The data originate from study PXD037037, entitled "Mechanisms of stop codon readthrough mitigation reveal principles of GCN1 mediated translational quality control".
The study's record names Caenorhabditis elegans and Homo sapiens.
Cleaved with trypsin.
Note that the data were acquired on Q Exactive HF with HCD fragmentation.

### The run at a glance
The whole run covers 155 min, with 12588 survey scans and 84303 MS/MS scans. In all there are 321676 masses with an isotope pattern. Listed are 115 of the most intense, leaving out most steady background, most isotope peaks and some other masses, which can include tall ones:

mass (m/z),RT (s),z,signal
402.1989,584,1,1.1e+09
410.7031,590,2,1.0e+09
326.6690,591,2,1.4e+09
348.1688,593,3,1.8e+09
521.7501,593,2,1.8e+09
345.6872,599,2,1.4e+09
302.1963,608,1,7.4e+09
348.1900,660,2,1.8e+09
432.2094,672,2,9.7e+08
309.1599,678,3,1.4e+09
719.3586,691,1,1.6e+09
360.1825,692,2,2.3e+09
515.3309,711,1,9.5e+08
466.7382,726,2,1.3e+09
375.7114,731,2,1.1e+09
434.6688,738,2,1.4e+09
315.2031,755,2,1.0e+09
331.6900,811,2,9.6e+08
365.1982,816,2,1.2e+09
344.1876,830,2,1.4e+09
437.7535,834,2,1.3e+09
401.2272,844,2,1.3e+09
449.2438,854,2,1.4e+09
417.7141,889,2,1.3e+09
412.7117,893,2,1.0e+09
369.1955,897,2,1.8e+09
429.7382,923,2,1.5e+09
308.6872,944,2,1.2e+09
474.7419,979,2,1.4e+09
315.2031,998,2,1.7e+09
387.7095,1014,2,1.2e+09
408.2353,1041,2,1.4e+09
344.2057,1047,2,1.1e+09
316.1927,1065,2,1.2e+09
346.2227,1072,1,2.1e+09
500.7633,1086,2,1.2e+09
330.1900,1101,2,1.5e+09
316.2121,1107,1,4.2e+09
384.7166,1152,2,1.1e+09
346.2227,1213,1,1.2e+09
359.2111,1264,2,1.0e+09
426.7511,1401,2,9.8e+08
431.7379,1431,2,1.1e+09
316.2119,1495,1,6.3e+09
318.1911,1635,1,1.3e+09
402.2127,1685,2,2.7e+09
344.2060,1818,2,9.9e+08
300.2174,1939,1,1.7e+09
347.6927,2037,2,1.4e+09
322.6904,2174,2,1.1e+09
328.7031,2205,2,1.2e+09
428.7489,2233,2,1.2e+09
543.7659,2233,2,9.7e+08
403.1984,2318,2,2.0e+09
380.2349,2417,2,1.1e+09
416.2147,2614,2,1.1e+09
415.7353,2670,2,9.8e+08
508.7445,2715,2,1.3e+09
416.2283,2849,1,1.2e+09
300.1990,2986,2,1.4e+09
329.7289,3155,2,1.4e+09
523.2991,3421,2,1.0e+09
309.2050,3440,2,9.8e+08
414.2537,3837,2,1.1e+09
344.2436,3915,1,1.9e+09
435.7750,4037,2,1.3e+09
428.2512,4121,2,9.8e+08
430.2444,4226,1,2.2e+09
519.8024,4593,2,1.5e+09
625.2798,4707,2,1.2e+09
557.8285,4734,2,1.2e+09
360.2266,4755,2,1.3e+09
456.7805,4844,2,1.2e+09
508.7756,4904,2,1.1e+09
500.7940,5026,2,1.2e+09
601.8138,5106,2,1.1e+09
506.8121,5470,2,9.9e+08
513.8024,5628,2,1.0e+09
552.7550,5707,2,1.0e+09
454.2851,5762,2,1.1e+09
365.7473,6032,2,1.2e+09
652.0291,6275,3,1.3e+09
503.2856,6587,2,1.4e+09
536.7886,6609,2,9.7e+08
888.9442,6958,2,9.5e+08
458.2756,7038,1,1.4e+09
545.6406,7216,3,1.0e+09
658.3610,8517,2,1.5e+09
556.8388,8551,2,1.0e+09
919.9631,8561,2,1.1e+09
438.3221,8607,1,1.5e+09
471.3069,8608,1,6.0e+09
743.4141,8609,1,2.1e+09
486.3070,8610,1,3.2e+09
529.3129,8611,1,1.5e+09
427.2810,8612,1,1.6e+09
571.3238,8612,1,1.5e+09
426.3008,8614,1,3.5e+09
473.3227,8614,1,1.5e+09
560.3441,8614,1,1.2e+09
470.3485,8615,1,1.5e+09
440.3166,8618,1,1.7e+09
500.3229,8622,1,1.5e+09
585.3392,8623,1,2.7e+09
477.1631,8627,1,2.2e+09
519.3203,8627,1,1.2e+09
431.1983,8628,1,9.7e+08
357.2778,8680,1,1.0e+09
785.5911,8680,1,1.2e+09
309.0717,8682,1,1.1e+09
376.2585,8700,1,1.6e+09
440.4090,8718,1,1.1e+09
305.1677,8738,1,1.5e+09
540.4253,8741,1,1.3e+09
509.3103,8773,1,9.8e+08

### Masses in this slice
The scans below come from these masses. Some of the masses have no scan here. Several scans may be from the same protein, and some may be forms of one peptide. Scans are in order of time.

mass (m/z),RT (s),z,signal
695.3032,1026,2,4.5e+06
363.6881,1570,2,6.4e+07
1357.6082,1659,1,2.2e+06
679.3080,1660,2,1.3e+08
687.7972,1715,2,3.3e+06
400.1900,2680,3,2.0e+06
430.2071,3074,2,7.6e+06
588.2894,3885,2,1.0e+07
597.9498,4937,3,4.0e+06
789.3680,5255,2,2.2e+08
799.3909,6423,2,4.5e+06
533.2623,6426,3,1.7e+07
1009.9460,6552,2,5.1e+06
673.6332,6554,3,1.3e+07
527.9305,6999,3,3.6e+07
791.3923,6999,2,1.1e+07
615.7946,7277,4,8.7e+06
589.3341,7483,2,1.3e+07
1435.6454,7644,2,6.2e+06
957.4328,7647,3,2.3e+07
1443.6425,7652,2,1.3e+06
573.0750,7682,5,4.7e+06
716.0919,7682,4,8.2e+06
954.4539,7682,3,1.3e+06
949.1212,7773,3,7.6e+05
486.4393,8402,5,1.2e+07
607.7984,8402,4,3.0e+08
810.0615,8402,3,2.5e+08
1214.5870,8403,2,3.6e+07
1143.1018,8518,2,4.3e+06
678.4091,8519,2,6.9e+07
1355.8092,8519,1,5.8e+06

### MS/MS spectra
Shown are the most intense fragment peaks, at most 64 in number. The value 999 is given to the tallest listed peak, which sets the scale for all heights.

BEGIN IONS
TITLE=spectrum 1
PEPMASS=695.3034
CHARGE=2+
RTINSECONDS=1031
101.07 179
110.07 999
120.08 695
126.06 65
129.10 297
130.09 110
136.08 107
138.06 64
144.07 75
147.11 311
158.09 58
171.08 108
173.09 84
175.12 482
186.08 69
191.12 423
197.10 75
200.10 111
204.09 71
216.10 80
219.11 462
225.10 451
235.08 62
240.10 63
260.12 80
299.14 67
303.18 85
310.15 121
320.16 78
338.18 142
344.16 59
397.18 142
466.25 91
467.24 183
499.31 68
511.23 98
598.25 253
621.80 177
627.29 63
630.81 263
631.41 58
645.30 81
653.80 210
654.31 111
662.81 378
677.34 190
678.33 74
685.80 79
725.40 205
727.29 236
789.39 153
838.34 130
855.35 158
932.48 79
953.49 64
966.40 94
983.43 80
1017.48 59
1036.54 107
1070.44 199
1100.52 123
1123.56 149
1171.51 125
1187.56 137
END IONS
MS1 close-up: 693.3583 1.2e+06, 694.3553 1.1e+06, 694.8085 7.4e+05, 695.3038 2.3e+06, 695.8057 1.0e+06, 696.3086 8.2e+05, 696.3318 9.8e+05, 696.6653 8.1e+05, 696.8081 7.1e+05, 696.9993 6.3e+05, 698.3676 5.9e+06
Identified fragments: 101.07 = immonium Q | 120.08 = immonium F | 129.10 = y1-18 | 130.09 = y1-17 | 147.11 = y1 | 191.12 = a2 | 219.11 = b2 | 310.15 = y2 | 320.16 = b3 | 397.18 = y3 | 511.23 = y4 | 598.25 = y5 | 645.30 = b6-18 | 727.29 = y6 | 838.34 = y7-17 | 855.35 = y7 | 966.40 = y8-17 | 983.43 = y8 | 1070.44 = y9 | 1171.51 = y10
Suggested sequence: FATSQQESNSM(diox)K (prob. 90%)

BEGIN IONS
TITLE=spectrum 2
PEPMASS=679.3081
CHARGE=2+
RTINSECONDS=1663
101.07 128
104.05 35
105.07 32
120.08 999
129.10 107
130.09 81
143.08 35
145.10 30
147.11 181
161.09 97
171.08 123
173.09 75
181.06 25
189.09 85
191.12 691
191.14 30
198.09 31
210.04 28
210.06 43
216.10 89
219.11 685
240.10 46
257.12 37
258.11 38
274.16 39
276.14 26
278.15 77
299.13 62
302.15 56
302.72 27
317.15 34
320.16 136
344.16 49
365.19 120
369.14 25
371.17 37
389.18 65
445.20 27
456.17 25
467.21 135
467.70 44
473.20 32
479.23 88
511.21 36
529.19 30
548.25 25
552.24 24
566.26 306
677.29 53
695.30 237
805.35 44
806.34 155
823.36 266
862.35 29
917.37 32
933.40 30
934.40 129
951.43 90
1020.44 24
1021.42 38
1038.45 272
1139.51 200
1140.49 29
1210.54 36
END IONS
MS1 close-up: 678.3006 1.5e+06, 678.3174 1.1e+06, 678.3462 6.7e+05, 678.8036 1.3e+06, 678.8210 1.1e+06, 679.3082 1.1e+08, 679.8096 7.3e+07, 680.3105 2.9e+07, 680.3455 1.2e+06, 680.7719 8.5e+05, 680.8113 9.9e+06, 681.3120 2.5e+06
Against scan 1, this peptide measures about 31.99 Da lighter. Recurring here: that scan's b2, b3 and y1. Moved by the same mass: scan 1's y2 to 278.15, y3 to 365.19, y4 to 479.23, y5 to 566.26, y6 to 695.30.
Identified fragments: 101.07 = immonium Q | 104.05 = immonium M | 120.08 = immonium F | 129.10 = y1-18 | 130.09 = y1-17 | 145.10 = int. AT-28 | 147.11 = y1 | 161.09 = int. TS-28 | 171.08 = int. TS-18 | 173.09 = int. AT | 189.09 = int. TS | 191.12 = a2 | 198.09 = int. SQ-18 | 216.10 = int. SQ | 219.11 = b2 | 240.10 = int. QE-18 | 257.12 = int. QQ | 258.11 = int. QE | 278.15 = y2 | 299.13 = int. TSQ-18 | 302.15 = b3-18 | 317.15 = int. TSQ | 320.16 = b3 | 344.16 = int. SQQ | 365.19 = y3 | 389.18 = b4-18 | 467.21 = y8-18^2 | 467.70 = y8-17^2 | 473.20 = int. SQQE | 479.23 = y4 | 511.21 = y9-17^2 | 548.25 = y5-18 | 566.26 = y5 | 677.29 = y6-18 | 695.30 = y6 | 805.35 = y7-18 | 806.34 = y7-17 | 823.36 = y7 | 862.35 = b8-17 | 934.40 = y8-17 | 951.43 = y8 | 1020.44 = y9-18 | 1021.42 = y9-17 | 1038.45 = y9 | 1139.51 = y10 | 1210.54 = y11
Suggested sequence: FATSQQESNSMK (prob. 99%)

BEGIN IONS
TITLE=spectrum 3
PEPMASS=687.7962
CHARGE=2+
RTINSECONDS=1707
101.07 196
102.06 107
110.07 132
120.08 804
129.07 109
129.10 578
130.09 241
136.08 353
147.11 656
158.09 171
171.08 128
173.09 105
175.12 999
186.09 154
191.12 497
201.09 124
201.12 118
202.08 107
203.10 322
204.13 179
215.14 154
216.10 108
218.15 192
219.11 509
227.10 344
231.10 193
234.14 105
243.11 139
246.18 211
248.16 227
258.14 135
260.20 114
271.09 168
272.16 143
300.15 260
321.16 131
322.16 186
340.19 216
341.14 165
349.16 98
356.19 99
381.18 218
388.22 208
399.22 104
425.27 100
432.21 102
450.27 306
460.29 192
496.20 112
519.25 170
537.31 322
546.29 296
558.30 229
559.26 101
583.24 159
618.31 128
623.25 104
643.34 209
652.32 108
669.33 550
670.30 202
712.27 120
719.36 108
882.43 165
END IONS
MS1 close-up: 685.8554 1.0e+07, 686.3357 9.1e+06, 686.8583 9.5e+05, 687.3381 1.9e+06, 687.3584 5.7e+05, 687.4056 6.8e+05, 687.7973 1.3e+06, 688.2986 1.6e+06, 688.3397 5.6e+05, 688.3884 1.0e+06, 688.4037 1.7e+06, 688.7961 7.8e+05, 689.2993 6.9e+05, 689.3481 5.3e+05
Relative to scan 2, this peptide measures about 16.98 Da heavier. Recurring here: scan 2's b2 and y1. Moved by the same mass: that scan's y4 to 496.20, y5 to 583.24, y6 to 712.27.
Identified fragments: 101.07 = immonium Q | 102.06 = immonium E | 120.08 = immonium F | 129.10 = y1-18 | 130.09 = y1-17 | 147.11 = y1 | 191.12 = a2 | 219.11 = b2 | 381.18 = y3 | 432.21 = y4-64 | 496.20 = y4 | 583.24 = y5 | 712.27 = y6
Suggested sequence: FATSQQESN(deam)SM(ox)K (prob. 99%)

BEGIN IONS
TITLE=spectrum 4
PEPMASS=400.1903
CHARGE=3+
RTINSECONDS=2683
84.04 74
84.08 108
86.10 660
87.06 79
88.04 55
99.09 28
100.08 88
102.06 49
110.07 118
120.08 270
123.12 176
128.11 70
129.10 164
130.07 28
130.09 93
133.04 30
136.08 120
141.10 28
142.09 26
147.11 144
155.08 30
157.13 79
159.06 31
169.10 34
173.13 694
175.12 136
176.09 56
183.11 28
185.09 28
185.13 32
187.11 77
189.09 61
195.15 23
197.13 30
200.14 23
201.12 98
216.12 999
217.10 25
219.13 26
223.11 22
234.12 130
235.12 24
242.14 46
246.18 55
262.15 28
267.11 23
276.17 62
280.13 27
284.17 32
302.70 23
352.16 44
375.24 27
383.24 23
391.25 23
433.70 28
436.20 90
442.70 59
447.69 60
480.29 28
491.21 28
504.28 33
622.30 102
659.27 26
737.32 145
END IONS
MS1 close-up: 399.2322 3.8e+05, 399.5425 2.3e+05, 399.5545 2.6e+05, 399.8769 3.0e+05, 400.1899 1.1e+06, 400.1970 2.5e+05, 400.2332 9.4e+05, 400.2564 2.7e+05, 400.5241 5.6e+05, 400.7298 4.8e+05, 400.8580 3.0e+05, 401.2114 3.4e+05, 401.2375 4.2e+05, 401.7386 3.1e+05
Identified fragments: 86.10 = immonium L/I | 87.06 = immonium N | 88.04 = immonium D | 120.08 = immonium F | 133.04 = immonium C(cam) | 173.13 = a2 | 175.12 = y1 | 183.11 = b2-18 | 201.12 = b2 | 276.17 = y2 | 433.70 = y6-18^2 | 436.20 = y3 | 442.70 = y6^2 | 491.21 = y7-17^2 | 622.30 = y4 | 737.32 = y5
Suggested sequence: SINFDK(cm)C(cam)TR (prob. 75%)

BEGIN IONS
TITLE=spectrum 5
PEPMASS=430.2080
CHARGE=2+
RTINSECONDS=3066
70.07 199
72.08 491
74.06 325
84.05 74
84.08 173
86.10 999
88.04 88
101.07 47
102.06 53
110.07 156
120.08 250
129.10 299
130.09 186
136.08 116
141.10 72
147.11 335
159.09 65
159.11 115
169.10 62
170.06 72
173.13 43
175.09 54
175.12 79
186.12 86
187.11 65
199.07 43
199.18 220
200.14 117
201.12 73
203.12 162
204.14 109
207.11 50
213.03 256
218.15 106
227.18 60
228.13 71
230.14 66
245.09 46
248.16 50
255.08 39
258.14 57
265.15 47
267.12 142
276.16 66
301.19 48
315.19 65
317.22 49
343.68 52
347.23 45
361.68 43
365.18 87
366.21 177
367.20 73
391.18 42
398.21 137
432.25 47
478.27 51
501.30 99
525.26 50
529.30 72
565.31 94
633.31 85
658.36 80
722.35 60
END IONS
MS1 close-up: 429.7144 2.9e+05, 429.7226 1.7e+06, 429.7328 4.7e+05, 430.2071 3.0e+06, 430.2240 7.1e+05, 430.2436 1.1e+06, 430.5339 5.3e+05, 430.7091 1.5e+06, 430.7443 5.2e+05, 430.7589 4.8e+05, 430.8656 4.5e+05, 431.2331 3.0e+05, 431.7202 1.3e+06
Identified fragments: 84.08 = immonium K-17 | 86.10 = immonium L/I | 120.08 = immonium F | 129.10 = y1-18 | 130.09 = y1-17 | 147.11 = y1 | 200.14 = y2-18 | 201.12 = y2-17 | 218.15 = y2 | 267.12 = a2 | 301.19 = y3-64 | 365.18 = y3 | 398.21 = precursor-64^2 | 478.27 = y4 | 501.30 = y5-64 | 565.31 = y5
Suggested sequence: M(ox)FSLM(ox)AK (prob. 99%)

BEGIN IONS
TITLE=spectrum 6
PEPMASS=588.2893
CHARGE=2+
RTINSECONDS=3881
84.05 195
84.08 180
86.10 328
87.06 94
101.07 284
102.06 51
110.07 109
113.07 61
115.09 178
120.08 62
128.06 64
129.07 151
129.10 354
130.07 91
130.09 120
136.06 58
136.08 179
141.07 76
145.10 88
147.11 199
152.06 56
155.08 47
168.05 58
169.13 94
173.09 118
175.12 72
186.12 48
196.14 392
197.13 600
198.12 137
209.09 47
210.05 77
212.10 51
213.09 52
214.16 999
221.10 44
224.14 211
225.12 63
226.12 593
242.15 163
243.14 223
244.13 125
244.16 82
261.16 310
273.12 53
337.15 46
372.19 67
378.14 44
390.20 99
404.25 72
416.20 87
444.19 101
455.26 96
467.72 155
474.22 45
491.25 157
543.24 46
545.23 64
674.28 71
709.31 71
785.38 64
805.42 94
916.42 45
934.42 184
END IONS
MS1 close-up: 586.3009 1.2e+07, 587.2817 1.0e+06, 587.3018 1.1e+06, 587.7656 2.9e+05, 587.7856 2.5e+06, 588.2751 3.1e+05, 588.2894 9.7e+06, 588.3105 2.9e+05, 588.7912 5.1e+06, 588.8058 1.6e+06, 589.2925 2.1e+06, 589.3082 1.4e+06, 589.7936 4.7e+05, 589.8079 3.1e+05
Identified fragments: 84.05 = immonium E-18 | 84.08 = immonium K-17 | 86.10 = immonium L/I | 87.06 = immonium N | 101.07 = a1 | 102.06 = immonium E | 129.10 = y1-18 | 130.09 = y1-17 | 147.11 = y1 | 214.16 = a2 | 224.14 = b2-18 | 225.12 = b2-17 | 242.15 = b2 | 243.14 = y2-18 | 244.13 = y2-17 | 261.16 = y2 | 372.19 = y3-18 | 390.20 = y3 | 444.19 = int. PQW(diox) | 467.72 = y7^2 | 474.22 = y4-17 | 491.25 = y4 | 545.23 = int. PQW(diox)T | 674.28 = int. PQW(diox)TE | 709.31 = y5 | 916.42 = y7-18 | 934.42 = y7
Suggested sequence: QLPQW(diox)TENK (prob. 90%)

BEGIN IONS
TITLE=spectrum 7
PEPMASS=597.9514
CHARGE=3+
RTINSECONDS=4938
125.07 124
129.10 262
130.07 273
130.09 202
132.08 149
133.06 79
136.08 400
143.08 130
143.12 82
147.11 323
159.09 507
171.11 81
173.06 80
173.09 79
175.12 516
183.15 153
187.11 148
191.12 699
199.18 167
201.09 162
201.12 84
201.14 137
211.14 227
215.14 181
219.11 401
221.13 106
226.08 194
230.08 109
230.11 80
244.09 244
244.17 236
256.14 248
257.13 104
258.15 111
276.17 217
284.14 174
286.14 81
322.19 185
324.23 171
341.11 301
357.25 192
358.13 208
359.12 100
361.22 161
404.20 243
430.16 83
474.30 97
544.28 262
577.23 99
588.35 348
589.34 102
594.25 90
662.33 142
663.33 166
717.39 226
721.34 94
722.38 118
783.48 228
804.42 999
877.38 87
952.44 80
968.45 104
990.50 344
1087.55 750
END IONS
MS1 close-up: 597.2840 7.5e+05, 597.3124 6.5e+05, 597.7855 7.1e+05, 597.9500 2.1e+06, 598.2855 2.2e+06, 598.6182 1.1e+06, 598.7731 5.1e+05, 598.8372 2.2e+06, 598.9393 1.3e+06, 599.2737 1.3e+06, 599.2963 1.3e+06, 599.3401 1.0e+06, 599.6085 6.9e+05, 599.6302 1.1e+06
Identified fragments: 159.09 = immonium W | 175.12 = y1 | 191.12 = a2 | 219.11 = b2 | 341.11 = int. END-18 | 358.13 = int. NDQ | 359.12 = int. END | 361.22 = y2 | 430.16 = int. AEND | 474.30 = y3 | 544.28 = y8^2 | 577.23 = b5 | 588.35 = y4 | 717.39 = y5 | 804.42 = y6 | 990.50 = y7 | 1087.55 = y8
Suggested sequence: FAENDQPWSENIK(cm)R (prob. 75%)

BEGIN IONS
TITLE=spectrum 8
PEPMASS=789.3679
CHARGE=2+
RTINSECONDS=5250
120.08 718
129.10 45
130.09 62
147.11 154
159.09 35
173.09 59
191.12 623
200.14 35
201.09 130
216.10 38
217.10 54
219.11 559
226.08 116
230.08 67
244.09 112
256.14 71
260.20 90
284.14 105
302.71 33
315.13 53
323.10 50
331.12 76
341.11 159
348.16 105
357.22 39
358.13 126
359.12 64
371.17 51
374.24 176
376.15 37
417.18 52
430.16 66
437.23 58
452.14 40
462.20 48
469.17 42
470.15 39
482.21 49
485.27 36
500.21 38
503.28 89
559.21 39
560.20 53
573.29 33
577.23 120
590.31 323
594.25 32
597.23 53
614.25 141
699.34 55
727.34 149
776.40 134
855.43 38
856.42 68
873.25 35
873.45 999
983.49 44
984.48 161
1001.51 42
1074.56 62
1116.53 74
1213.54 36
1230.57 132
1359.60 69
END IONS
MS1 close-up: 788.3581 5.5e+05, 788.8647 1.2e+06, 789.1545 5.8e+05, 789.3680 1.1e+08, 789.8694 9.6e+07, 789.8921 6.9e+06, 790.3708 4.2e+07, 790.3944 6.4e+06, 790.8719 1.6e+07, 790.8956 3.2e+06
Identified fragments: 120.08 = immonium F | 129.10 = y1-18 | 130.09 = y1-17 | 147.11 = y1 | 159.09 = immonium W | 173.09 = int. AE-28 | 191.12 = a2 | 201.09 = int. AE | 216.10 = int. EN-28 | 219.11 = b2 | 226.08 = int. EN-18 | 230.08 = int. ND | 244.09 = int. EN | 256.14 = int. PW-28 | 260.20 = y2 | 284.14 = int. PW | 315.13 = int. AEN | 331.12 = int. SEN | 341.11 = int. END-18 | 348.16 = b3 | 357.22 = y3-17 | 358.13 = int. NDQ | 359.12 = int. END | 371.17 = int. PWS | 374.24 = y3 | 430.16 = int. AEND | 437.23 = y7^2 | 462.20 = b4 | 485.27 = y4-18 | 500.21 = int. PWSE | 503.28 = y4 | 559.21 = b5-18 | 560.20 = b5-17 | 573.29 = y5-17 | 577.23 = b5 | 590.31 = y5 | 614.25 = int. PWSEN | 727.34 = int. PWSENI | 776.40 = y6 | 855.43 = y7-18 | 856.42 = y7-17 | 873.45 = y7 | 983.49 = y8-18 | 984.48 = y8-17 | 1001.51 = y8 | 1116.53 = y9 | 1213.54 = y10-17 | 1230.57 = y10
Suggested sequence: FAENDQPWSENIK (prob. 99%)

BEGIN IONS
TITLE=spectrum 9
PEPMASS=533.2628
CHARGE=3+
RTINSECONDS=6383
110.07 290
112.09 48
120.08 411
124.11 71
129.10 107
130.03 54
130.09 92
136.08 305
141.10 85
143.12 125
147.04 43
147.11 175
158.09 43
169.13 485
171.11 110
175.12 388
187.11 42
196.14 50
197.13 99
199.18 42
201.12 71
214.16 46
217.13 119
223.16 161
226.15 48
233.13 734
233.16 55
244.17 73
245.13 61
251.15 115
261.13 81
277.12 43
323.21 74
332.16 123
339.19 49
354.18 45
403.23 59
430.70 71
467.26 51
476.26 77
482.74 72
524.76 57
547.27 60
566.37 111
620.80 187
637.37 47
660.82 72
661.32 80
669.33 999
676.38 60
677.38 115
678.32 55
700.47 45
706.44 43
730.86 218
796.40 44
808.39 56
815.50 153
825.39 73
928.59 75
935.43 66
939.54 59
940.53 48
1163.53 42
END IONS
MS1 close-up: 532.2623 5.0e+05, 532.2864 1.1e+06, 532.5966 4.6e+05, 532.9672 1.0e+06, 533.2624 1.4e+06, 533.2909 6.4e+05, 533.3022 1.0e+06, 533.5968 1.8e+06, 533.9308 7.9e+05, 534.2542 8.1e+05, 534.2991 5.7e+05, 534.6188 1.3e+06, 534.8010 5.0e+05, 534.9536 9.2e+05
Identified fragments: 112.09 = immonium R-17 | 120.08 = immonium F | 158.09 = y1-17 | 175.12 = y1 | 197.13 = b2-64 | 217.13 = int. PF-28 | 233.13 = a2 | 245.13 = int. PF | 261.13 = b2 | 277.12 = int. FE | 403.23 = y3 | 482.74 = y7^2 | 547.27 = y8^2 | 620.80 = y9^2 | 660.82 = y10-17^2 | 661.32 = y5 | 669.33 = y10^2 | 808.39 = y6
Suggested sequence: M(ox)LPFERFEEVER (prob. 99%)

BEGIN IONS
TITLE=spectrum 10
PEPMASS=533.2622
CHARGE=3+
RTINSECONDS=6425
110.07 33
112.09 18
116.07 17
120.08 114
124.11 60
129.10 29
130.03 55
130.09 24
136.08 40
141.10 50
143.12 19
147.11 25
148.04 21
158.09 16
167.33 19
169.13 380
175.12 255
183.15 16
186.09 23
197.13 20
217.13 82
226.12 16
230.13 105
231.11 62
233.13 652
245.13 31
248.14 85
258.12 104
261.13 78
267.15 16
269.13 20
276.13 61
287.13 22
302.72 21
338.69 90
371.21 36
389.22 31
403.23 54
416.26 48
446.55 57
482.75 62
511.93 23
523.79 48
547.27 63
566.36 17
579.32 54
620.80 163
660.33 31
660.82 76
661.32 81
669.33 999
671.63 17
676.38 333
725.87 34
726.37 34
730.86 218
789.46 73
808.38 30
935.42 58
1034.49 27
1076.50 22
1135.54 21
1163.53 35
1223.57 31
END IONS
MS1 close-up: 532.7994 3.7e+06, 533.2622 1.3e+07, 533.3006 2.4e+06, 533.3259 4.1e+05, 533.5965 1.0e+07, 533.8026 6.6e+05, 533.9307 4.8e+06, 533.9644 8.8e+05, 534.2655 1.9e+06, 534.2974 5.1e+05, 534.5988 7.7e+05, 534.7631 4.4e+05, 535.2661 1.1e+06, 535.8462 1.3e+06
The same precursor as scan 9. Shared peaks include scan 9's y1, y3, y5, y6, y7^2, y8^2, y9^2 and y10^2.
Identified fragments: 112.09 = immonium R-17 | 120.08 = immonium F | 158.09 = y1-17 | 175.12 = y1 | 197.13 = b2-64 | 217.13 = int. PF-28 | 233.13 = a2 | 245.13 = int. PF | 258.12 = y4-17^2 | 261.13 = b2 | 287.13 = y2-17 | 403.23 = y3 | 446.55 = y10^3 | 482.75 = y7^2 | 511.93 = precursor-64^3 | 547.27 = y8^2 | 620.80 = y9^2 | 660.82 = y10-17^2 | 661.32 = y5 | 669.33 = y10^2 | 725.87 = y11^2 | 726.37 = y11^2 isotope | 808.38 = y6 | 1076.50 = y8-17 | 1223.57 = y9-17
Suggested sequence: M(ox)LPFERFEEVER (prob. 99%)

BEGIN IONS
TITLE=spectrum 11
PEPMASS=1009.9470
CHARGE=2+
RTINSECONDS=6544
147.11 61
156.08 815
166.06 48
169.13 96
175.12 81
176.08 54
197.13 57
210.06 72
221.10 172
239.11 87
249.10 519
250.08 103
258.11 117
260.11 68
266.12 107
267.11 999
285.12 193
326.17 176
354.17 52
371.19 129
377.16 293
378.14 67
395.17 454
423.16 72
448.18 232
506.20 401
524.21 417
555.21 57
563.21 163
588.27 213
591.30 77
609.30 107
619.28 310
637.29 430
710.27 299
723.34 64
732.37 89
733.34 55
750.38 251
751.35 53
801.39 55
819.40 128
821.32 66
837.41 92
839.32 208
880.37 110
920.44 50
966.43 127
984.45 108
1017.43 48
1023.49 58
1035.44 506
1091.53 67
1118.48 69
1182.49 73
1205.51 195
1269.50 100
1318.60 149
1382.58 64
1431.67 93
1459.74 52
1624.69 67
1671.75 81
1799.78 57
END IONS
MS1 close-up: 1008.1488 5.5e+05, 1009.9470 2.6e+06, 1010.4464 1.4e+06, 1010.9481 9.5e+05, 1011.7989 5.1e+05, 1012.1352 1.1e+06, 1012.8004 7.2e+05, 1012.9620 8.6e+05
Identified fragments: 156.08 = y1 | 169.13 = int. PV-28 | 197.13 = int. PV | 239.11 = a2 | 249.10 = b2-18 | 258.11 = int. QE | 266.12 = int. HQ | 267.11 = b2 | 285.12 = y2 | 326.17 = int. PVE | 371.19 = int. QEL | 377.16 = b3-18 | 378.14 = b3-17 | 395.17 = b3 | 448.18 = y3 | 506.20 = b4-18 | 524.21 = b4 | 563.21 = y4 | 588.27 = int. PVEFD | 609.30 = a5 | 619.28 = b5-18 | 637.29 = b5 | 710.27 = y5 | 732.37 = b6-18 | 733.34 = b6-17 | 750.38 = b6 | 819.40 = b7-18 | 821.32 = y6-18 | 837.41 = b7 | 839.32 = y6 | 920.44 = b8-64 | 966.43 = b8-18 | 984.45 = b8 | 1017.43 = y8-18 | 1035.44 = y8 | 1118.48 = y9-64 | 1182.49 = y9 | 1205.51 = y10-64 | 1269.50 = y10 | 1318.60 = y11-64 | 1382.58 = y11 | 1431.67 = y12-64 | 1624.69 = y13
Suggested sequence: EHQELLSM(ox)PVEFDYEH (prob. 99%)

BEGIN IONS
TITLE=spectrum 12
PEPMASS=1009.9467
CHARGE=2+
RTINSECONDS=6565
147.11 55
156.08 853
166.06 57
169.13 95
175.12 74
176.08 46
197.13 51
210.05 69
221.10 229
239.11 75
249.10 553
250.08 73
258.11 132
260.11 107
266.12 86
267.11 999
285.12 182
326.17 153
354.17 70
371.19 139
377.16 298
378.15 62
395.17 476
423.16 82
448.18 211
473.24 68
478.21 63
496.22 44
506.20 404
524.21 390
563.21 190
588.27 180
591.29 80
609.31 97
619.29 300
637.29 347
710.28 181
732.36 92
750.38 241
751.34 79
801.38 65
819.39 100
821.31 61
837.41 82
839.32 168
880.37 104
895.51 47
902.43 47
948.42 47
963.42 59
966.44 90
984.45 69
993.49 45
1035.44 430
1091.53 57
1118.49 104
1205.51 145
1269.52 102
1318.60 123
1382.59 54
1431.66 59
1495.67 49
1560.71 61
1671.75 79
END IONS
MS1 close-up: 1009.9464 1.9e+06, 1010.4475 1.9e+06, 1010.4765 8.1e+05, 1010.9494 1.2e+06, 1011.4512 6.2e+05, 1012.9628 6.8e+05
The same precursor as scan 11 and at about the same time. The peaks in common include that scan's y2, y3, y4, y5, y6, y8, y10 and y11.
Identified fragments: 156.08 = y1 | 169.13 = int. PV-28 | 197.13 = int. PV | 239.11 = a2 | 249.10 = b2-18 | 258.11 = int. QE | 266.12 = int. HQ | 267.11 = b2 | 285.12 = y2 | 326.17 = int. PVE | 371.19 = int. QEL | 377.16 = b3-18 | 395.17 = b3 | 448.18 = y3 | 496.22 = a4 | 506.20 = b4-18 | 524.21 = b4 | 563.21 = y4 | 588.27 = int. PVEFD | 619.29 = b5-18 | 637.29 = b5 | 710.28 = y5 | 732.36 = b6-18 | 750.38 = b6 | 819.39 = b7-18 | 821.31 = y6-18 | 837.41 = b7 | 839.32 = y6 | 966.44 = b8-18 | 984.45 = b8 | 1035.44 = y8 | 1205.51 = y10-64 | 1269.52 = y10 | 1318.60 = y11-64 | 1382.59 = y11 | 1495.67 = y12
Suggested sequence: EHQELLSM(ox)PVEFDYEH (prob. 99%)

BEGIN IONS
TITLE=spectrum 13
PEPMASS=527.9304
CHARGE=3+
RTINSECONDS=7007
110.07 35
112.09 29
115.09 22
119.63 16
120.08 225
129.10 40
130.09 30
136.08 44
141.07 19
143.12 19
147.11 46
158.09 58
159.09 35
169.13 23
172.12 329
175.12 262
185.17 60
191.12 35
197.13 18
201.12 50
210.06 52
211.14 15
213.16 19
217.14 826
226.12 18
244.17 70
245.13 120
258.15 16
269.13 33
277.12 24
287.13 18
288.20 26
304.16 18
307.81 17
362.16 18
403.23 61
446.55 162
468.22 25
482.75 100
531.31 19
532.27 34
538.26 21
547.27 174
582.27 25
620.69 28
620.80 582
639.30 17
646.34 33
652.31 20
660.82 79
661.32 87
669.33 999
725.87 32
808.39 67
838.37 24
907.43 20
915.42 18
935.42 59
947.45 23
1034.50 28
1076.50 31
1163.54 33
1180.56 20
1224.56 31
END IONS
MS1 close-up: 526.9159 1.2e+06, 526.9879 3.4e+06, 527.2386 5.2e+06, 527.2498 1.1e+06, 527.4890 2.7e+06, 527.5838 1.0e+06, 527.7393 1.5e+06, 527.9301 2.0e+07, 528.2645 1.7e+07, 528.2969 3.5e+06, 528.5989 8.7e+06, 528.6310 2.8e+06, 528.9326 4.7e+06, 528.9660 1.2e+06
Against scan 10, the neutral mass is about 16.00 Da lighter. The peaks in common include scan 10's y5, y6, y7^2, y8^2, y9^2, y10^2, y10^3 and y11^2. Moved by the same mass: that scan's b2 to 245.13.
Identified fragments: 112.09 = immonium R-17 | 120.08 = immonium F | 158.09 = y1-17 | 175.12 = y1 | 211.14 = int. LP | 217.14 = a2 | 245.13 = b2 | 277.12 = int. FE | 287.13 = y2-17 | 304.16 = y2 | 403.23 = y3 | 446.55 = y10^3 | 482.75 = y7^2 | 532.27 = y4 | 538.26 = y8-18^2 | 547.27 = y8^2 | 620.80 = y9^2 | 660.82 = y10-17^2 | 661.32 = y5 | 669.33 = y10^2 | 725.87 = y11^2 | 808.39 = y6 | 947.45 = y7-17 | 1076.50 = y8-17
Suggested sequence: MLPFERFEEVER (prob. 99%)

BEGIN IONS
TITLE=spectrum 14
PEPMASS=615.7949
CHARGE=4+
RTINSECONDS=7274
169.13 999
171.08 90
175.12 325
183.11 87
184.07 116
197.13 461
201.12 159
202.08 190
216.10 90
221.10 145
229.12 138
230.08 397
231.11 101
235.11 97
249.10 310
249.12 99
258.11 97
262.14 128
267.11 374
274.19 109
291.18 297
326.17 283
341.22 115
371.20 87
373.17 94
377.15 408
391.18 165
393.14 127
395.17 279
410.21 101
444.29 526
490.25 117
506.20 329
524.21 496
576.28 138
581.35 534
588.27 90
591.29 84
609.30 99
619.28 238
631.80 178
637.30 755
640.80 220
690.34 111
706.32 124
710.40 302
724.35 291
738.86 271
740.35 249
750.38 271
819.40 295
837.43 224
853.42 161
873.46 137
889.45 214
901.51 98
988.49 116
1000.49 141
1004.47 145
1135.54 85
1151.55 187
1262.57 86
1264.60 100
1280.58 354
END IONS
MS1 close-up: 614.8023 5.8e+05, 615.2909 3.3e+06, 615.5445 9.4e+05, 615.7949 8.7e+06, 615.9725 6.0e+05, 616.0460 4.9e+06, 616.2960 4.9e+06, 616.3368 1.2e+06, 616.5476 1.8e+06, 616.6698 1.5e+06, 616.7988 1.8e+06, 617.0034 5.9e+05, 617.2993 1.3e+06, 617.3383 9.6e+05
Identified fragments: none
Suggested sequence: unassigned

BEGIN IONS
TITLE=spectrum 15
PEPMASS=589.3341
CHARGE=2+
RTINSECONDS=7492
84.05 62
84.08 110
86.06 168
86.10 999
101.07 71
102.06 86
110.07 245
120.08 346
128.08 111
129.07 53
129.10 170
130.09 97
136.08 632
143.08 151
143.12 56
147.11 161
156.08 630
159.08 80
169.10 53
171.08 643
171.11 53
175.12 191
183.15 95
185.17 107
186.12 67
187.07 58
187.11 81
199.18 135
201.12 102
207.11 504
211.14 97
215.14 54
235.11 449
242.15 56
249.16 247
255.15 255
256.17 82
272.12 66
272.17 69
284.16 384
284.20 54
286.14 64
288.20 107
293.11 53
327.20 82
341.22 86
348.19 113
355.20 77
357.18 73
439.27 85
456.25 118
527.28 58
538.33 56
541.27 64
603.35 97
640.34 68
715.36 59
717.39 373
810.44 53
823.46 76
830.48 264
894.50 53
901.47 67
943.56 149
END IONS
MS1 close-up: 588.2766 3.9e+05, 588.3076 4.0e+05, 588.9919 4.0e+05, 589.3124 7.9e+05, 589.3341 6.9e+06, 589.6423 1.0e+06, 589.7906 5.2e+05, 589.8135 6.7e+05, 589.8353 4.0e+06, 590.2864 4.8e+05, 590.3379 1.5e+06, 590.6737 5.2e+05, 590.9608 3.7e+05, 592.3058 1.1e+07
Identified fragments: 84.05 = immonium E-18 | 86.10 = immonium L/I | 102.06 = immonium E | 120.08 = immonium F | 175.12 = y1 | 207.11 = a2 | 235.11 = b2 | 288.20 = y2 | 341.22 = int. LIN | 348.19 = b3 | 603.35 = y5 | 717.39 = y6 | 830.48 = y7 | 943.56 = y8
Suggested sequence: SFLINSVELR (prob. 99%)

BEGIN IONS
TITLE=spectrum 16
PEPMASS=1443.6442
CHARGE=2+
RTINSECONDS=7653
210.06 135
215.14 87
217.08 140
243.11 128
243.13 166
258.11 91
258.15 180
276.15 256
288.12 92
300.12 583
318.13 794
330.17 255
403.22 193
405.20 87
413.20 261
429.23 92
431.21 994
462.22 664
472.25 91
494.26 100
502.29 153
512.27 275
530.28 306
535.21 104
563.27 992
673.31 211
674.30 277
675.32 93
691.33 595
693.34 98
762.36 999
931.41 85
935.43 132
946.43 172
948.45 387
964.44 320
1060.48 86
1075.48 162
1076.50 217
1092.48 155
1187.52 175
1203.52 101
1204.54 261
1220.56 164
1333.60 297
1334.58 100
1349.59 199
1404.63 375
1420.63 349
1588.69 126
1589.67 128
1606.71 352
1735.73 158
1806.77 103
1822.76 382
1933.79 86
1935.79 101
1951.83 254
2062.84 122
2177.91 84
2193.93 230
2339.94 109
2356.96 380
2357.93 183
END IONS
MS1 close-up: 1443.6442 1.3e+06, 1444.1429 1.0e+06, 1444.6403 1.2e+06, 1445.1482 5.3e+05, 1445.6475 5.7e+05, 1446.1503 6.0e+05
Identified fragments: 215.14 = int. EL-28 | 217.08 = int. SE | 243.11 = int. NQ | 243.13 = int. EL | 258.15 = y2-18 | 276.15 = y2 | 288.12 = int. TGE | 300.12 = b3-18 | 318.13 = b3 | 330.17 = int. SEL | 403.22 = a4 | 405.20 = y3 | 413.20 = b4-18 | 429.23 = int. SELV | 431.21 = b4 | 462.22 = y4 | 502.29 = a5 | 512.27 = b5-18 | 530.28 = b5 | 535.21 = int. YNQE | 563.27 = y5 | 673.31 = y6-18 | 674.30 = y6-17 | 691.33 = y6 | 693.34 = b6 | 762.36 = y7 | 931.41 = y8-17 | 935.43 = b8 | 948.45 = y8 | 1076.50 = y9 | 1187.52 = y10-17 | 1204.54 = y10 | 1333.60 = y11 | 1349.59 = y22^2 | 1404.63 = y12 | 1588.69 = y13-18 | 1589.67 = y13-17 | 1606.71 = y13 | 1735.73 = y14 | 1822.76 = y15 | 1933.79 = y16-18 | 1951.83 = y16 | 2062.84 = y17-17 | 2193.93 = y18 | 2339.94 = y19-17
Suggested sequence: TSELVYNQESEW(ox)AEQQWAQTGEEK (prob. 65%); or TSELVYNQESEWAEQQW(ox)AQTGEEK (prob. 10%)

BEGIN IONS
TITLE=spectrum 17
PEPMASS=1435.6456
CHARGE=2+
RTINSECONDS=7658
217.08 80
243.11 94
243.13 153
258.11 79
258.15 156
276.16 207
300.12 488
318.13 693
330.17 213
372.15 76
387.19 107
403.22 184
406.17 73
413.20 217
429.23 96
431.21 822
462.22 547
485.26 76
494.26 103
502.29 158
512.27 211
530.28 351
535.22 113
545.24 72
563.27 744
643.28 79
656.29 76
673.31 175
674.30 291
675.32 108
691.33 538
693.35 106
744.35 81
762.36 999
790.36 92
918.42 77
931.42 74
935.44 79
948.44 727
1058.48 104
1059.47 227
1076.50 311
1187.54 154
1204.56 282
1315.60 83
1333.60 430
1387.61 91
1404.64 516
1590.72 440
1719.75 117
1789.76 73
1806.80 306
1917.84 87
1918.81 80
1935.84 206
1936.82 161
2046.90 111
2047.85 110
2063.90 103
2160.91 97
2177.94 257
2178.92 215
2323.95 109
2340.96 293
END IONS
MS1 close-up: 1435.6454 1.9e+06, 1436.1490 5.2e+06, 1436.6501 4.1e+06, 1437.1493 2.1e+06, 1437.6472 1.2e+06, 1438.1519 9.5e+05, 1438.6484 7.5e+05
Identified fragments: 217.08 = int. SE | 243.11 = int. NQ | 243.13 = int. EL | 258.11 = int. QE | 258.15 = y2-18 | 276.16 = y2 | 300.12 = b3-18 | 318.13 = b3 | 330.17 = int. SEL | 372.15 = int. NQE | 387.19 = y3-18 | 403.22 = a4 | 406.17 = int. YNQ | 413.20 = b4-18 | 429.23 = int. SELV | 431.21 = b4 | 462.22 = y4 | 502.29 = a5 | 512.27 = b5-18 | 530.28 = b5 | 535.22 = int. YNQE | 563.27 = y5 | 673.31 = y6-18 | 674.30 = y6-17 | 691.33 = y6 | 693.35 = b6 | 744.35 = y7-18 | 762.36 = y7 | 790.36 = b7-17 | 918.42 = b8-17 | 931.42 = y8-17 | 935.44 = b8 | 948.44 = y8 | 1059.47 = y9-17 | 1076.50 = y9 | 1187.54 = y10-17 | 1204.56 = y10 | 1315.60 = y11-18 | 1333.60 = y11 | 1387.61 = y12-17 | 1404.64 = y12 | 1590.72 = y13 | 1719.75 = y14 | 1789.76 = y15-17 | 1806.80 = y15 | 1917.84 = y16-18 | 1918.81 = y16-17 | 1935.84 = y16 | 2063.90 = y17 | 2160.91 = y18-17 | 2177.94 = y18
Suggested sequence: TSELVYNQESEWAEQQWAQTGEEK (prob. 99%)

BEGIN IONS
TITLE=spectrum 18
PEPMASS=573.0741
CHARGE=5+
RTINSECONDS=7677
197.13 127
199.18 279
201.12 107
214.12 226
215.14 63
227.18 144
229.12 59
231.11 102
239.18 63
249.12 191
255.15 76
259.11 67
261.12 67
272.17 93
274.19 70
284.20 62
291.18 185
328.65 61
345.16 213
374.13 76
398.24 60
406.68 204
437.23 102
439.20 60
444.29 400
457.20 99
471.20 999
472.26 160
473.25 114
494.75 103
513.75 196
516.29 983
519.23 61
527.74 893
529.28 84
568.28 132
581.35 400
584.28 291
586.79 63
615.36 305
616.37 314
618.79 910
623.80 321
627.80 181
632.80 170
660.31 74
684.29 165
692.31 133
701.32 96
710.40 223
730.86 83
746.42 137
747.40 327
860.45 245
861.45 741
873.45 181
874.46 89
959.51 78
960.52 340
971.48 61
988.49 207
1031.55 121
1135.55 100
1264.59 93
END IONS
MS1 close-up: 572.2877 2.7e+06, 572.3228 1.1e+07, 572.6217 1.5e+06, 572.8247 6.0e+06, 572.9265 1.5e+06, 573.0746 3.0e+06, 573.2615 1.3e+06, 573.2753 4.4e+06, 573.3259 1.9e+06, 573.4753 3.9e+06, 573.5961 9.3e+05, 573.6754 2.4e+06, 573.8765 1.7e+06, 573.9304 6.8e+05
Identified fragments: 197.13 = int. PV | 199.18 = int. LL-28 | 201.12 = int. LS | 227.18 = int. LL | 229.12 = int. VE | 274.19 = y2 | 291.18 = y5^2 | 406.68 = b6^2 | 437.23 = y7^2 | 444.29 = y4 | 471.20 = b7^2 | 494.75 = y8^2 | 519.23 = b8-17^2 | 527.74 = b8^2 | 568.28 = y9^2 | 581.35 = y5 | 584.28 = b9^2 | 618.79 = b10-18^2 | 623.80 = y10-18^2 | 627.80 = b10^2 | 632.80 = y10^2 | 684.29 = b5 | 692.31 = b11-18^2 | 701.32 = b11^2 | 710.40 = y6 | 730.86 = y12^2 | 988.49 = y8 | 1135.55 = y9 | 1264.59 = y10
Suggested sequence: M(ox)NREHQELLSM(ox)PVEFDYEHGLVR (prob. 99%)

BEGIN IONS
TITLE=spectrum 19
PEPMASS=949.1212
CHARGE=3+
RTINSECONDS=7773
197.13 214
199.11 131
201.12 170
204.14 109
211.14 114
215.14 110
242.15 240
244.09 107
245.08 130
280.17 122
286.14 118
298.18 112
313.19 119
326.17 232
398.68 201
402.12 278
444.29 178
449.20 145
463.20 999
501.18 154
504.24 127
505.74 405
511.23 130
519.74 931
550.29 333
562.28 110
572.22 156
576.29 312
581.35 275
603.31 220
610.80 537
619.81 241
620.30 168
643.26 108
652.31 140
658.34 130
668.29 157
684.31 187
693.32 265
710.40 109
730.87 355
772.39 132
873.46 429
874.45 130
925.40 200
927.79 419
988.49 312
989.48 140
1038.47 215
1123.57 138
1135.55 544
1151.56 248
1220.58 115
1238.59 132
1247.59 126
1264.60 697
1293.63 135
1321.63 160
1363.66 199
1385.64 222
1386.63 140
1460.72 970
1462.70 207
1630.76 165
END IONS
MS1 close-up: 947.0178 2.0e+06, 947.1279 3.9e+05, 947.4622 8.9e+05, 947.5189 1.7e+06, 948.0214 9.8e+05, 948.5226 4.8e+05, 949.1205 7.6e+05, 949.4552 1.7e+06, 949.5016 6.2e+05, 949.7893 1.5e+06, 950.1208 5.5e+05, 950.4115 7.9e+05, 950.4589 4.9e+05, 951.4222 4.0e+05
Compared with scan 18, this peptide measures about 15.99 Da lighter. Recurring here: scan 18's y4, y5, y6, y8, y9, y10 and y12^2. Moved by the same mass, divided by the ion's charge: that scan's b5 to 668.29, b6^2 to 398.68, b7^2 to 463.20, b8^2 to 519.74, b9^2 to 576.29.
Identified fragments: 197.13 = int. PV | 201.12 = int. LS | 326.17 = int. PVE | 398.68 = b6^2 | 444.29 = y4 | 463.20 = b7^2 | 511.23 = b8-17^2 | 519.74 = b8^2 | 576.29 = b9^2 | 581.35 = y5 | 610.80 = b10-18^2 | 619.81 = b10^2 | 668.29 = b5 | 684.31 = b11-18^2 | 693.32 = b11^2 | 710.40 = y6 | 730.87 = y12^2 | 873.46 = y7 | 925.40 = b7 | 988.49 = y8 | 1038.47 = b8 | 1123.57 = a9 | 1135.55 = y9 | 1151.56 = b9 | 1220.58 = b10-18 | 1238.59 = b10 | 1264.60 = y10 | 1321.63 = b11-64 | 1363.66 = y11 | 1385.64 = b11 | 1460.72 = y12
Suggested sequence: MNREHQELLSM(ox)PVEFDYEHGLVR (prob. 99%)

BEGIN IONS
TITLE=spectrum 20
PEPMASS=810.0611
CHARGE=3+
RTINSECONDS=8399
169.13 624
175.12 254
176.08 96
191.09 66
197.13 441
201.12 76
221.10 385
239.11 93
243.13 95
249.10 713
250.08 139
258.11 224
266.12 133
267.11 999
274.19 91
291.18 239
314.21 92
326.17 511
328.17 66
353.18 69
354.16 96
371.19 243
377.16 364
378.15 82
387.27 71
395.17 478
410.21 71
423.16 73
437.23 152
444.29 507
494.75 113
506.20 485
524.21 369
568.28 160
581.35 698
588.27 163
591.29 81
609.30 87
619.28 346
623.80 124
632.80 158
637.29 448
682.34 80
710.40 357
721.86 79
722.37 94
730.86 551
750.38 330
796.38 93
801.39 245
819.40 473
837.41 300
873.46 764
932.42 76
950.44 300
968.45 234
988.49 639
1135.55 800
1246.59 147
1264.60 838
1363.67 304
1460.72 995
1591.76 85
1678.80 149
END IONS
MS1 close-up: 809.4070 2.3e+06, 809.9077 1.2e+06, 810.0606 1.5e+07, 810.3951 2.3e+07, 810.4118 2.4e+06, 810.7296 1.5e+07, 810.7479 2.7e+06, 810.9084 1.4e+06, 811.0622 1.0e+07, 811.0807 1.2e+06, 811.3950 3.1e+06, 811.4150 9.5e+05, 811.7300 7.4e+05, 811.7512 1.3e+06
Relative to scan 11, the neutral mass is about 409.28 Da heavier. Shared peaks include scan 11's b2, b3, b4, b5, b6 and b7. Moved by the same mass: that scan's y9 to 1591.76 (y13 here), y10 to 1678.80 (y14 here).
Identified fragments: 169.13 = int. PV-28 | 175.12 = y1 | 197.13 = int. PV | 201.12 = int. LS | 239.11 = a2 | 243.13 = int. EL | 249.10 = b2-18 | 258.11 = int. QE | 266.12 = int. HQ | 267.11 = b2 | 274.19 = y2 | 291.18 = y5^2 | 314.21 = int. LLS | 326.17 = int. PVE | 328.17 = int. MPV | 353.18 = int. QEL-18 | 371.19 = int. QEL | 377.16 = b3-18 | 378.15 = b3-17 | 387.27 = y3 | 395.17 = b3 | 410.21 = b7-18^2 | 437.23 = y7^2 | 444.29 = y4 | 494.75 = y8^2 | 506.20 = b4-18 | 524.21 = b4 | 568.28 = y9^2 | 581.35 = y5 | 588.27 = int. PVEFD | 609.30 = a5 | 619.28 = b5-18 | 623.80 = y10-18^2 | 632.80 = y10^2 | 637.29 = b5 | 682.34 = y11^2 | 710.40 = y6 | 721.86 = y12-18^2 | 730.86 = y12^2 | 750.38 = b6 | 796.38 = y13^2 | 819.40 = b7-18 | 837.41 = b7 | 873.46 = y7 | 950.44 = b8-18 | 968.45 = b8 | 988.49 = y8 | 1135.55 = y9 | 1246.59 = y10-18 | 1264.60 = y10 | 1363.67 = y11 | 1460.72 = y12 | 1591.76 = y13 | 1678.80 = y14
Suggested sequence: EHQELLSMPVEFDYEHGLVR (prob. 99%)

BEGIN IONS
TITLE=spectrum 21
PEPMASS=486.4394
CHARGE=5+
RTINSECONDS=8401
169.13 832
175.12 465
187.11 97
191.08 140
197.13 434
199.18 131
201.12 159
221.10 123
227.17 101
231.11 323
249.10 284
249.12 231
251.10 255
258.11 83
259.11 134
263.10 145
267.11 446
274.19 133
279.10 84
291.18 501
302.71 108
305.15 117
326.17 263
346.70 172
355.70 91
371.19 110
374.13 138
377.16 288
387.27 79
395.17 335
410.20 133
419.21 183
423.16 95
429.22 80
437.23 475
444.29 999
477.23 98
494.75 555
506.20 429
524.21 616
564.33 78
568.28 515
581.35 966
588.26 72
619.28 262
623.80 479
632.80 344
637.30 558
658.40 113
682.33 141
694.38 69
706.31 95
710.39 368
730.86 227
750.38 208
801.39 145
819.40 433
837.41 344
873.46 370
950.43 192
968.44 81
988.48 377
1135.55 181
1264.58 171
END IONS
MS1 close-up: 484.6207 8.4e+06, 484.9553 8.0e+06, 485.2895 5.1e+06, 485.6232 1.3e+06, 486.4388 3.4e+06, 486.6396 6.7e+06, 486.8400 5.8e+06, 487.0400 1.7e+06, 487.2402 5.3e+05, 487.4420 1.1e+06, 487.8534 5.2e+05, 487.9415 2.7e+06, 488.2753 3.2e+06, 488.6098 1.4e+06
Same neutral mass as scan 20, at another charge and at about the same time. The peaks in common include that scan's y8, y8^2, y9, y9^2, y10, y10^2, y11^2 and y12^2.
Identified fragments: 169.13 = int. PV-28 | 175.12 = y1 | 197.13 = int. PV | 199.18 = int. LL-28 | 201.12 = int. LS | 227.17 = int. LL | 249.10 = b2-18 | 251.10 = int. DY-28 | 258.11 = int. QE | 263.10 = int. FD | 267.11 = b2 | 274.19 = y2 | 279.10 = int. DY | 291.18 = y5^2 | 326.17 = int. PVE | 346.70 = y6-18^2 | 355.70 = y6^2 | 371.19 = int. QEL | 377.16 = b3-18 | 387.27 = y3 | 395.17 = b3 | 410.20 = b7-18^2 | 419.21 = b7^2 | 429.22 = int. LSMP | 437.23 = y7^2 | 444.29 = y4 | 494.75 = y8^2 | 506.20 = b4-18 | 524.21 = b4 | 564.33 = y5-17 | 568.28 = y9^2 | 581.35 = y5 | 588.26 = int. PVEFD | 619.28 = b5-18 | 623.80 = y10-18^2 | 632.80 = y10^2 | 637.30 = b5 | 682.33 = y11^2 | 710.39 = y6 | 730.86 = y12^2 | 750.38 = b6 | 819.40 = b7-18 | 837.41 = b7 | 873.46 = y7 | 950.43 = b8-18 | 968.44 = b8 | 988.48 = y8 | 1135.55 = y9 | 1264.58 = y10
Suggested sequence: EHQELLSMPVEFDYEHGLVR (prob. 99%)

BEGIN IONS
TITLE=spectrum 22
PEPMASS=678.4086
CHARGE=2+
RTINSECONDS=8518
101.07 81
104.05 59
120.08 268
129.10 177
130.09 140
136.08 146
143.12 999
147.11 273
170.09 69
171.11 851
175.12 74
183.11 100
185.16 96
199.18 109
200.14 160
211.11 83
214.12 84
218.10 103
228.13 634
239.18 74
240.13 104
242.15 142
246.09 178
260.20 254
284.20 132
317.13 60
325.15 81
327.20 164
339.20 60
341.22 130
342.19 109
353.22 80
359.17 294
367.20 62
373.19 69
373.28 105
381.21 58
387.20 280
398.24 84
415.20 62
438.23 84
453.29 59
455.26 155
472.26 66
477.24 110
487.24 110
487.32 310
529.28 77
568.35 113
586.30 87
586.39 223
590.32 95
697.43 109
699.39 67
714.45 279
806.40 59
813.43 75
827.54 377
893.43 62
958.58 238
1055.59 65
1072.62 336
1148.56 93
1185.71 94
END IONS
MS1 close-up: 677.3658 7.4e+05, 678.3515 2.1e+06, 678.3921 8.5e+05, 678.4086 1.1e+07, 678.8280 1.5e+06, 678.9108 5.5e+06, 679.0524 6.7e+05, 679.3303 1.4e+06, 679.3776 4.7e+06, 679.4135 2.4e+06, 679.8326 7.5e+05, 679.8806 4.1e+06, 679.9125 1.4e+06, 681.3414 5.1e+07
Identified fragments: 101.07 = immonium Q | 104.05 = immonium M | 129.10 = y1-18 | 130.09 = y1-17 | 143.12 = a2 | 147.11 = y1 | 171.11 = b2 | 200.14 = int. IN-28 | 214.12 = int. VN | 218.10 = int. NM-28 | 228.13 = int. IN | 242.15 = int. LQ | 246.09 = int. NM | 260.20 = y2 | 284.20 = b3 | 327.20 = int. VIN | 341.22 = int. LQV | 359.17 = int. INM | 373.19 = int. MLQ | 373.28 = y3 | 381.21 = b4-17 | 398.24 = b4 | 455.26 = int. LQVN | 472.26 = int. INML | 487.24 = int. NMLQ | 487.32 = y4 | 529.28 = b5 | 586.39 = y5 | 697.43 = y6-17 | 714.45 = y6 | 827.54 = y7 | 958.58 = y8 | 1055.59 = y9-17 | 1072.62 = y9 | 1185.71 = y10
Suggested sequence: AVINMLQVNILK (prob. 99%)

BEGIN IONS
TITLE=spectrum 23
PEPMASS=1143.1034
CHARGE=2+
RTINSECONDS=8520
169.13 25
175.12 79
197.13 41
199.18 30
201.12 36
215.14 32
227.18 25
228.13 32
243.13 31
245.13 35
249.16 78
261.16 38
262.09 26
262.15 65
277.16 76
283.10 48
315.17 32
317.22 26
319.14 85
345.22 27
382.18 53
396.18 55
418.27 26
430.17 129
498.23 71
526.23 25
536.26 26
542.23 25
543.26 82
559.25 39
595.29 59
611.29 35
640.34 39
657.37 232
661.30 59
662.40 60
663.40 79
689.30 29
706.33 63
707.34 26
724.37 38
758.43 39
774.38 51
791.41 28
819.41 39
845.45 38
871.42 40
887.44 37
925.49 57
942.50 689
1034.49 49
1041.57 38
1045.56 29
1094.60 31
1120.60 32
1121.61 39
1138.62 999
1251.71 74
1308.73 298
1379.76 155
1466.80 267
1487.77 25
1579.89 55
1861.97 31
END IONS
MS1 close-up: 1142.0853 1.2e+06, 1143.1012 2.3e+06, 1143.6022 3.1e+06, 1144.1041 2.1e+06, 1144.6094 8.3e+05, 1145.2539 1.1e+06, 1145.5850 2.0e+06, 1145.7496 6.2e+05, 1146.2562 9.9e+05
Identified fragments: 169.13 = int. PV-28 | 175.12 = y1 | 197.13 = int. PV | 201.12 = int. LS | 245.13 = y2-17 | 249.16 = a2 | 261.16 = int. LF | 262.15 = y2 | 277.16 = b2 | 283.10 = int. NGQ(-nh3) | 319.14 = int. FNG | 430.17 = int. FNGQ(-nh3) | 595.29 = b5 | 640.34 = y6-17 | 657.37 = y6 | 689.30 = b6-17 | 706.33 = b6 | 758.43 = y7 | 791.41 = a7 | 819.41 = b7 | 845.45 = y8 | 925.49 = y9-17 | 942.50 = y9 | 1034.49 = b10 | 1041.57 = y10 | 1120.60 = y11-18 | 1121.61 = y11-17 | 1138.62 = y11 | 1251.71 = y12 | 1308.73 = y13 | 1379.76 = y14 | 1466.80 = y15 | 1579.89 = y16 | 1861.97 = y19
Suggested sequence: YLFNGQ(-nh3)LSAGLPVPSTPQGISR (prob. 65%); or YLFN(-nh3)GQLSAGLPVPSTPQGISR (prob. 10%)

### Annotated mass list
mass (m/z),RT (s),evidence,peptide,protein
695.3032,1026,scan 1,FATSQQESNSM(diox)K,vit-6
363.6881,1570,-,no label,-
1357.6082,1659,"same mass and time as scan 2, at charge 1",FATSQQESNSMK,vit-6
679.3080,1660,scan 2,FATSQQESNSMK,vit-6
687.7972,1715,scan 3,FATSQQESN(deam)SM(ox)K,vit-6
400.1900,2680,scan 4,SINFDK(cm)C(cam)TR (uncertain),"vit-6, if the peptide is right"
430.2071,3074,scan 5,M(ox)FSLM(ox)AK,vit-6
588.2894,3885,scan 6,QLPQW(diox)TENK,vit-6
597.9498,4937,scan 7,FAENDQPWSENIK(cm)R (uncertain),"vit-6, if the peptide is right"
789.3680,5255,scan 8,FAENDQPWSENIK,vit-6
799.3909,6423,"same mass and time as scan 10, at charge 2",M(ox)LPFERFEEVER,vit-6
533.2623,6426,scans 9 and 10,M(ox)LPFERFEEVER,vit-6
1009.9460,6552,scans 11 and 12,EHQELLSM(ox)PVEFDYEH,vit-6
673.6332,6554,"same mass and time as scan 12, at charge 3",EHQELLSM(ox)PVEFDYEH,vit-6
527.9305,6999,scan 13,MLPFERFEEVER,vit-6
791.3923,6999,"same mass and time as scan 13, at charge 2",MLPFERFEEVER,vit-6
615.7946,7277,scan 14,no label,-
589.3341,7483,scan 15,SFLINSVELR,vit-6
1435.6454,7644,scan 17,TSELVYNQESEWAEQQWAQTGEEK,vit-6
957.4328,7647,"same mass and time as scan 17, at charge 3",TSELVYNQESEWAEQQWAQTGEEK,vit-6
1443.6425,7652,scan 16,TSELVYNQESEW(ox)AEQQWAQTGEEK (uncertain),"vit-6, if the peptide is right"
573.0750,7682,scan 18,M(ox)NREHQELLSM(ox)PVEFDYEHGLVR,vit-6
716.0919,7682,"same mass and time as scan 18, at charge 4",M(ox)NREHQELLSM(ox)PVEFDYEHGLVR,vit-6
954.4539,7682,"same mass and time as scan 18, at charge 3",M(ox)NREHQELLSM(ox)PVEFDYEHGLVR,vit-6
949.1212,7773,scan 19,MNREHQELLSM(ox)PVEFDYEHGLVR,vit-6
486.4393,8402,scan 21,EHQELLSMPVEFDYEHGLVR,vit-6
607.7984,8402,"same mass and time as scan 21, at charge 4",EHQELLSMPVEFDYEHGLVR,vit-6
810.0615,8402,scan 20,EHQELLSMPVEFDYEHGLVR,vit-6
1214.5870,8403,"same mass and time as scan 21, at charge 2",EHQELLSMPVEFDYEHGLVR,vit-6
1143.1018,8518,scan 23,YLFNGQ(-nh3)LSAGLPVPSTPQGISR (uncertain),"vit-6, if the peptide is right"
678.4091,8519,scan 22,AVINMLQVNILK,vit-6
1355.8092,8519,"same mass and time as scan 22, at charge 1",AVINMLQVNILK,vit-6

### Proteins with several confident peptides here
- Scans 1, 2, 3, 5, 6, 8, 9, 10, 11, 12, 13, 15, 17, 18, 19, 20, 21 and 22: 11 peptides of Vitellogenin-6 (vit-6, P18948). These scans cover residues 87-133, 137-149, 151-162, 259-268, 311-334, 338-346 and 353-359 of its 1651 residues. Scans 4, 7, 16 and 23 may belong here too.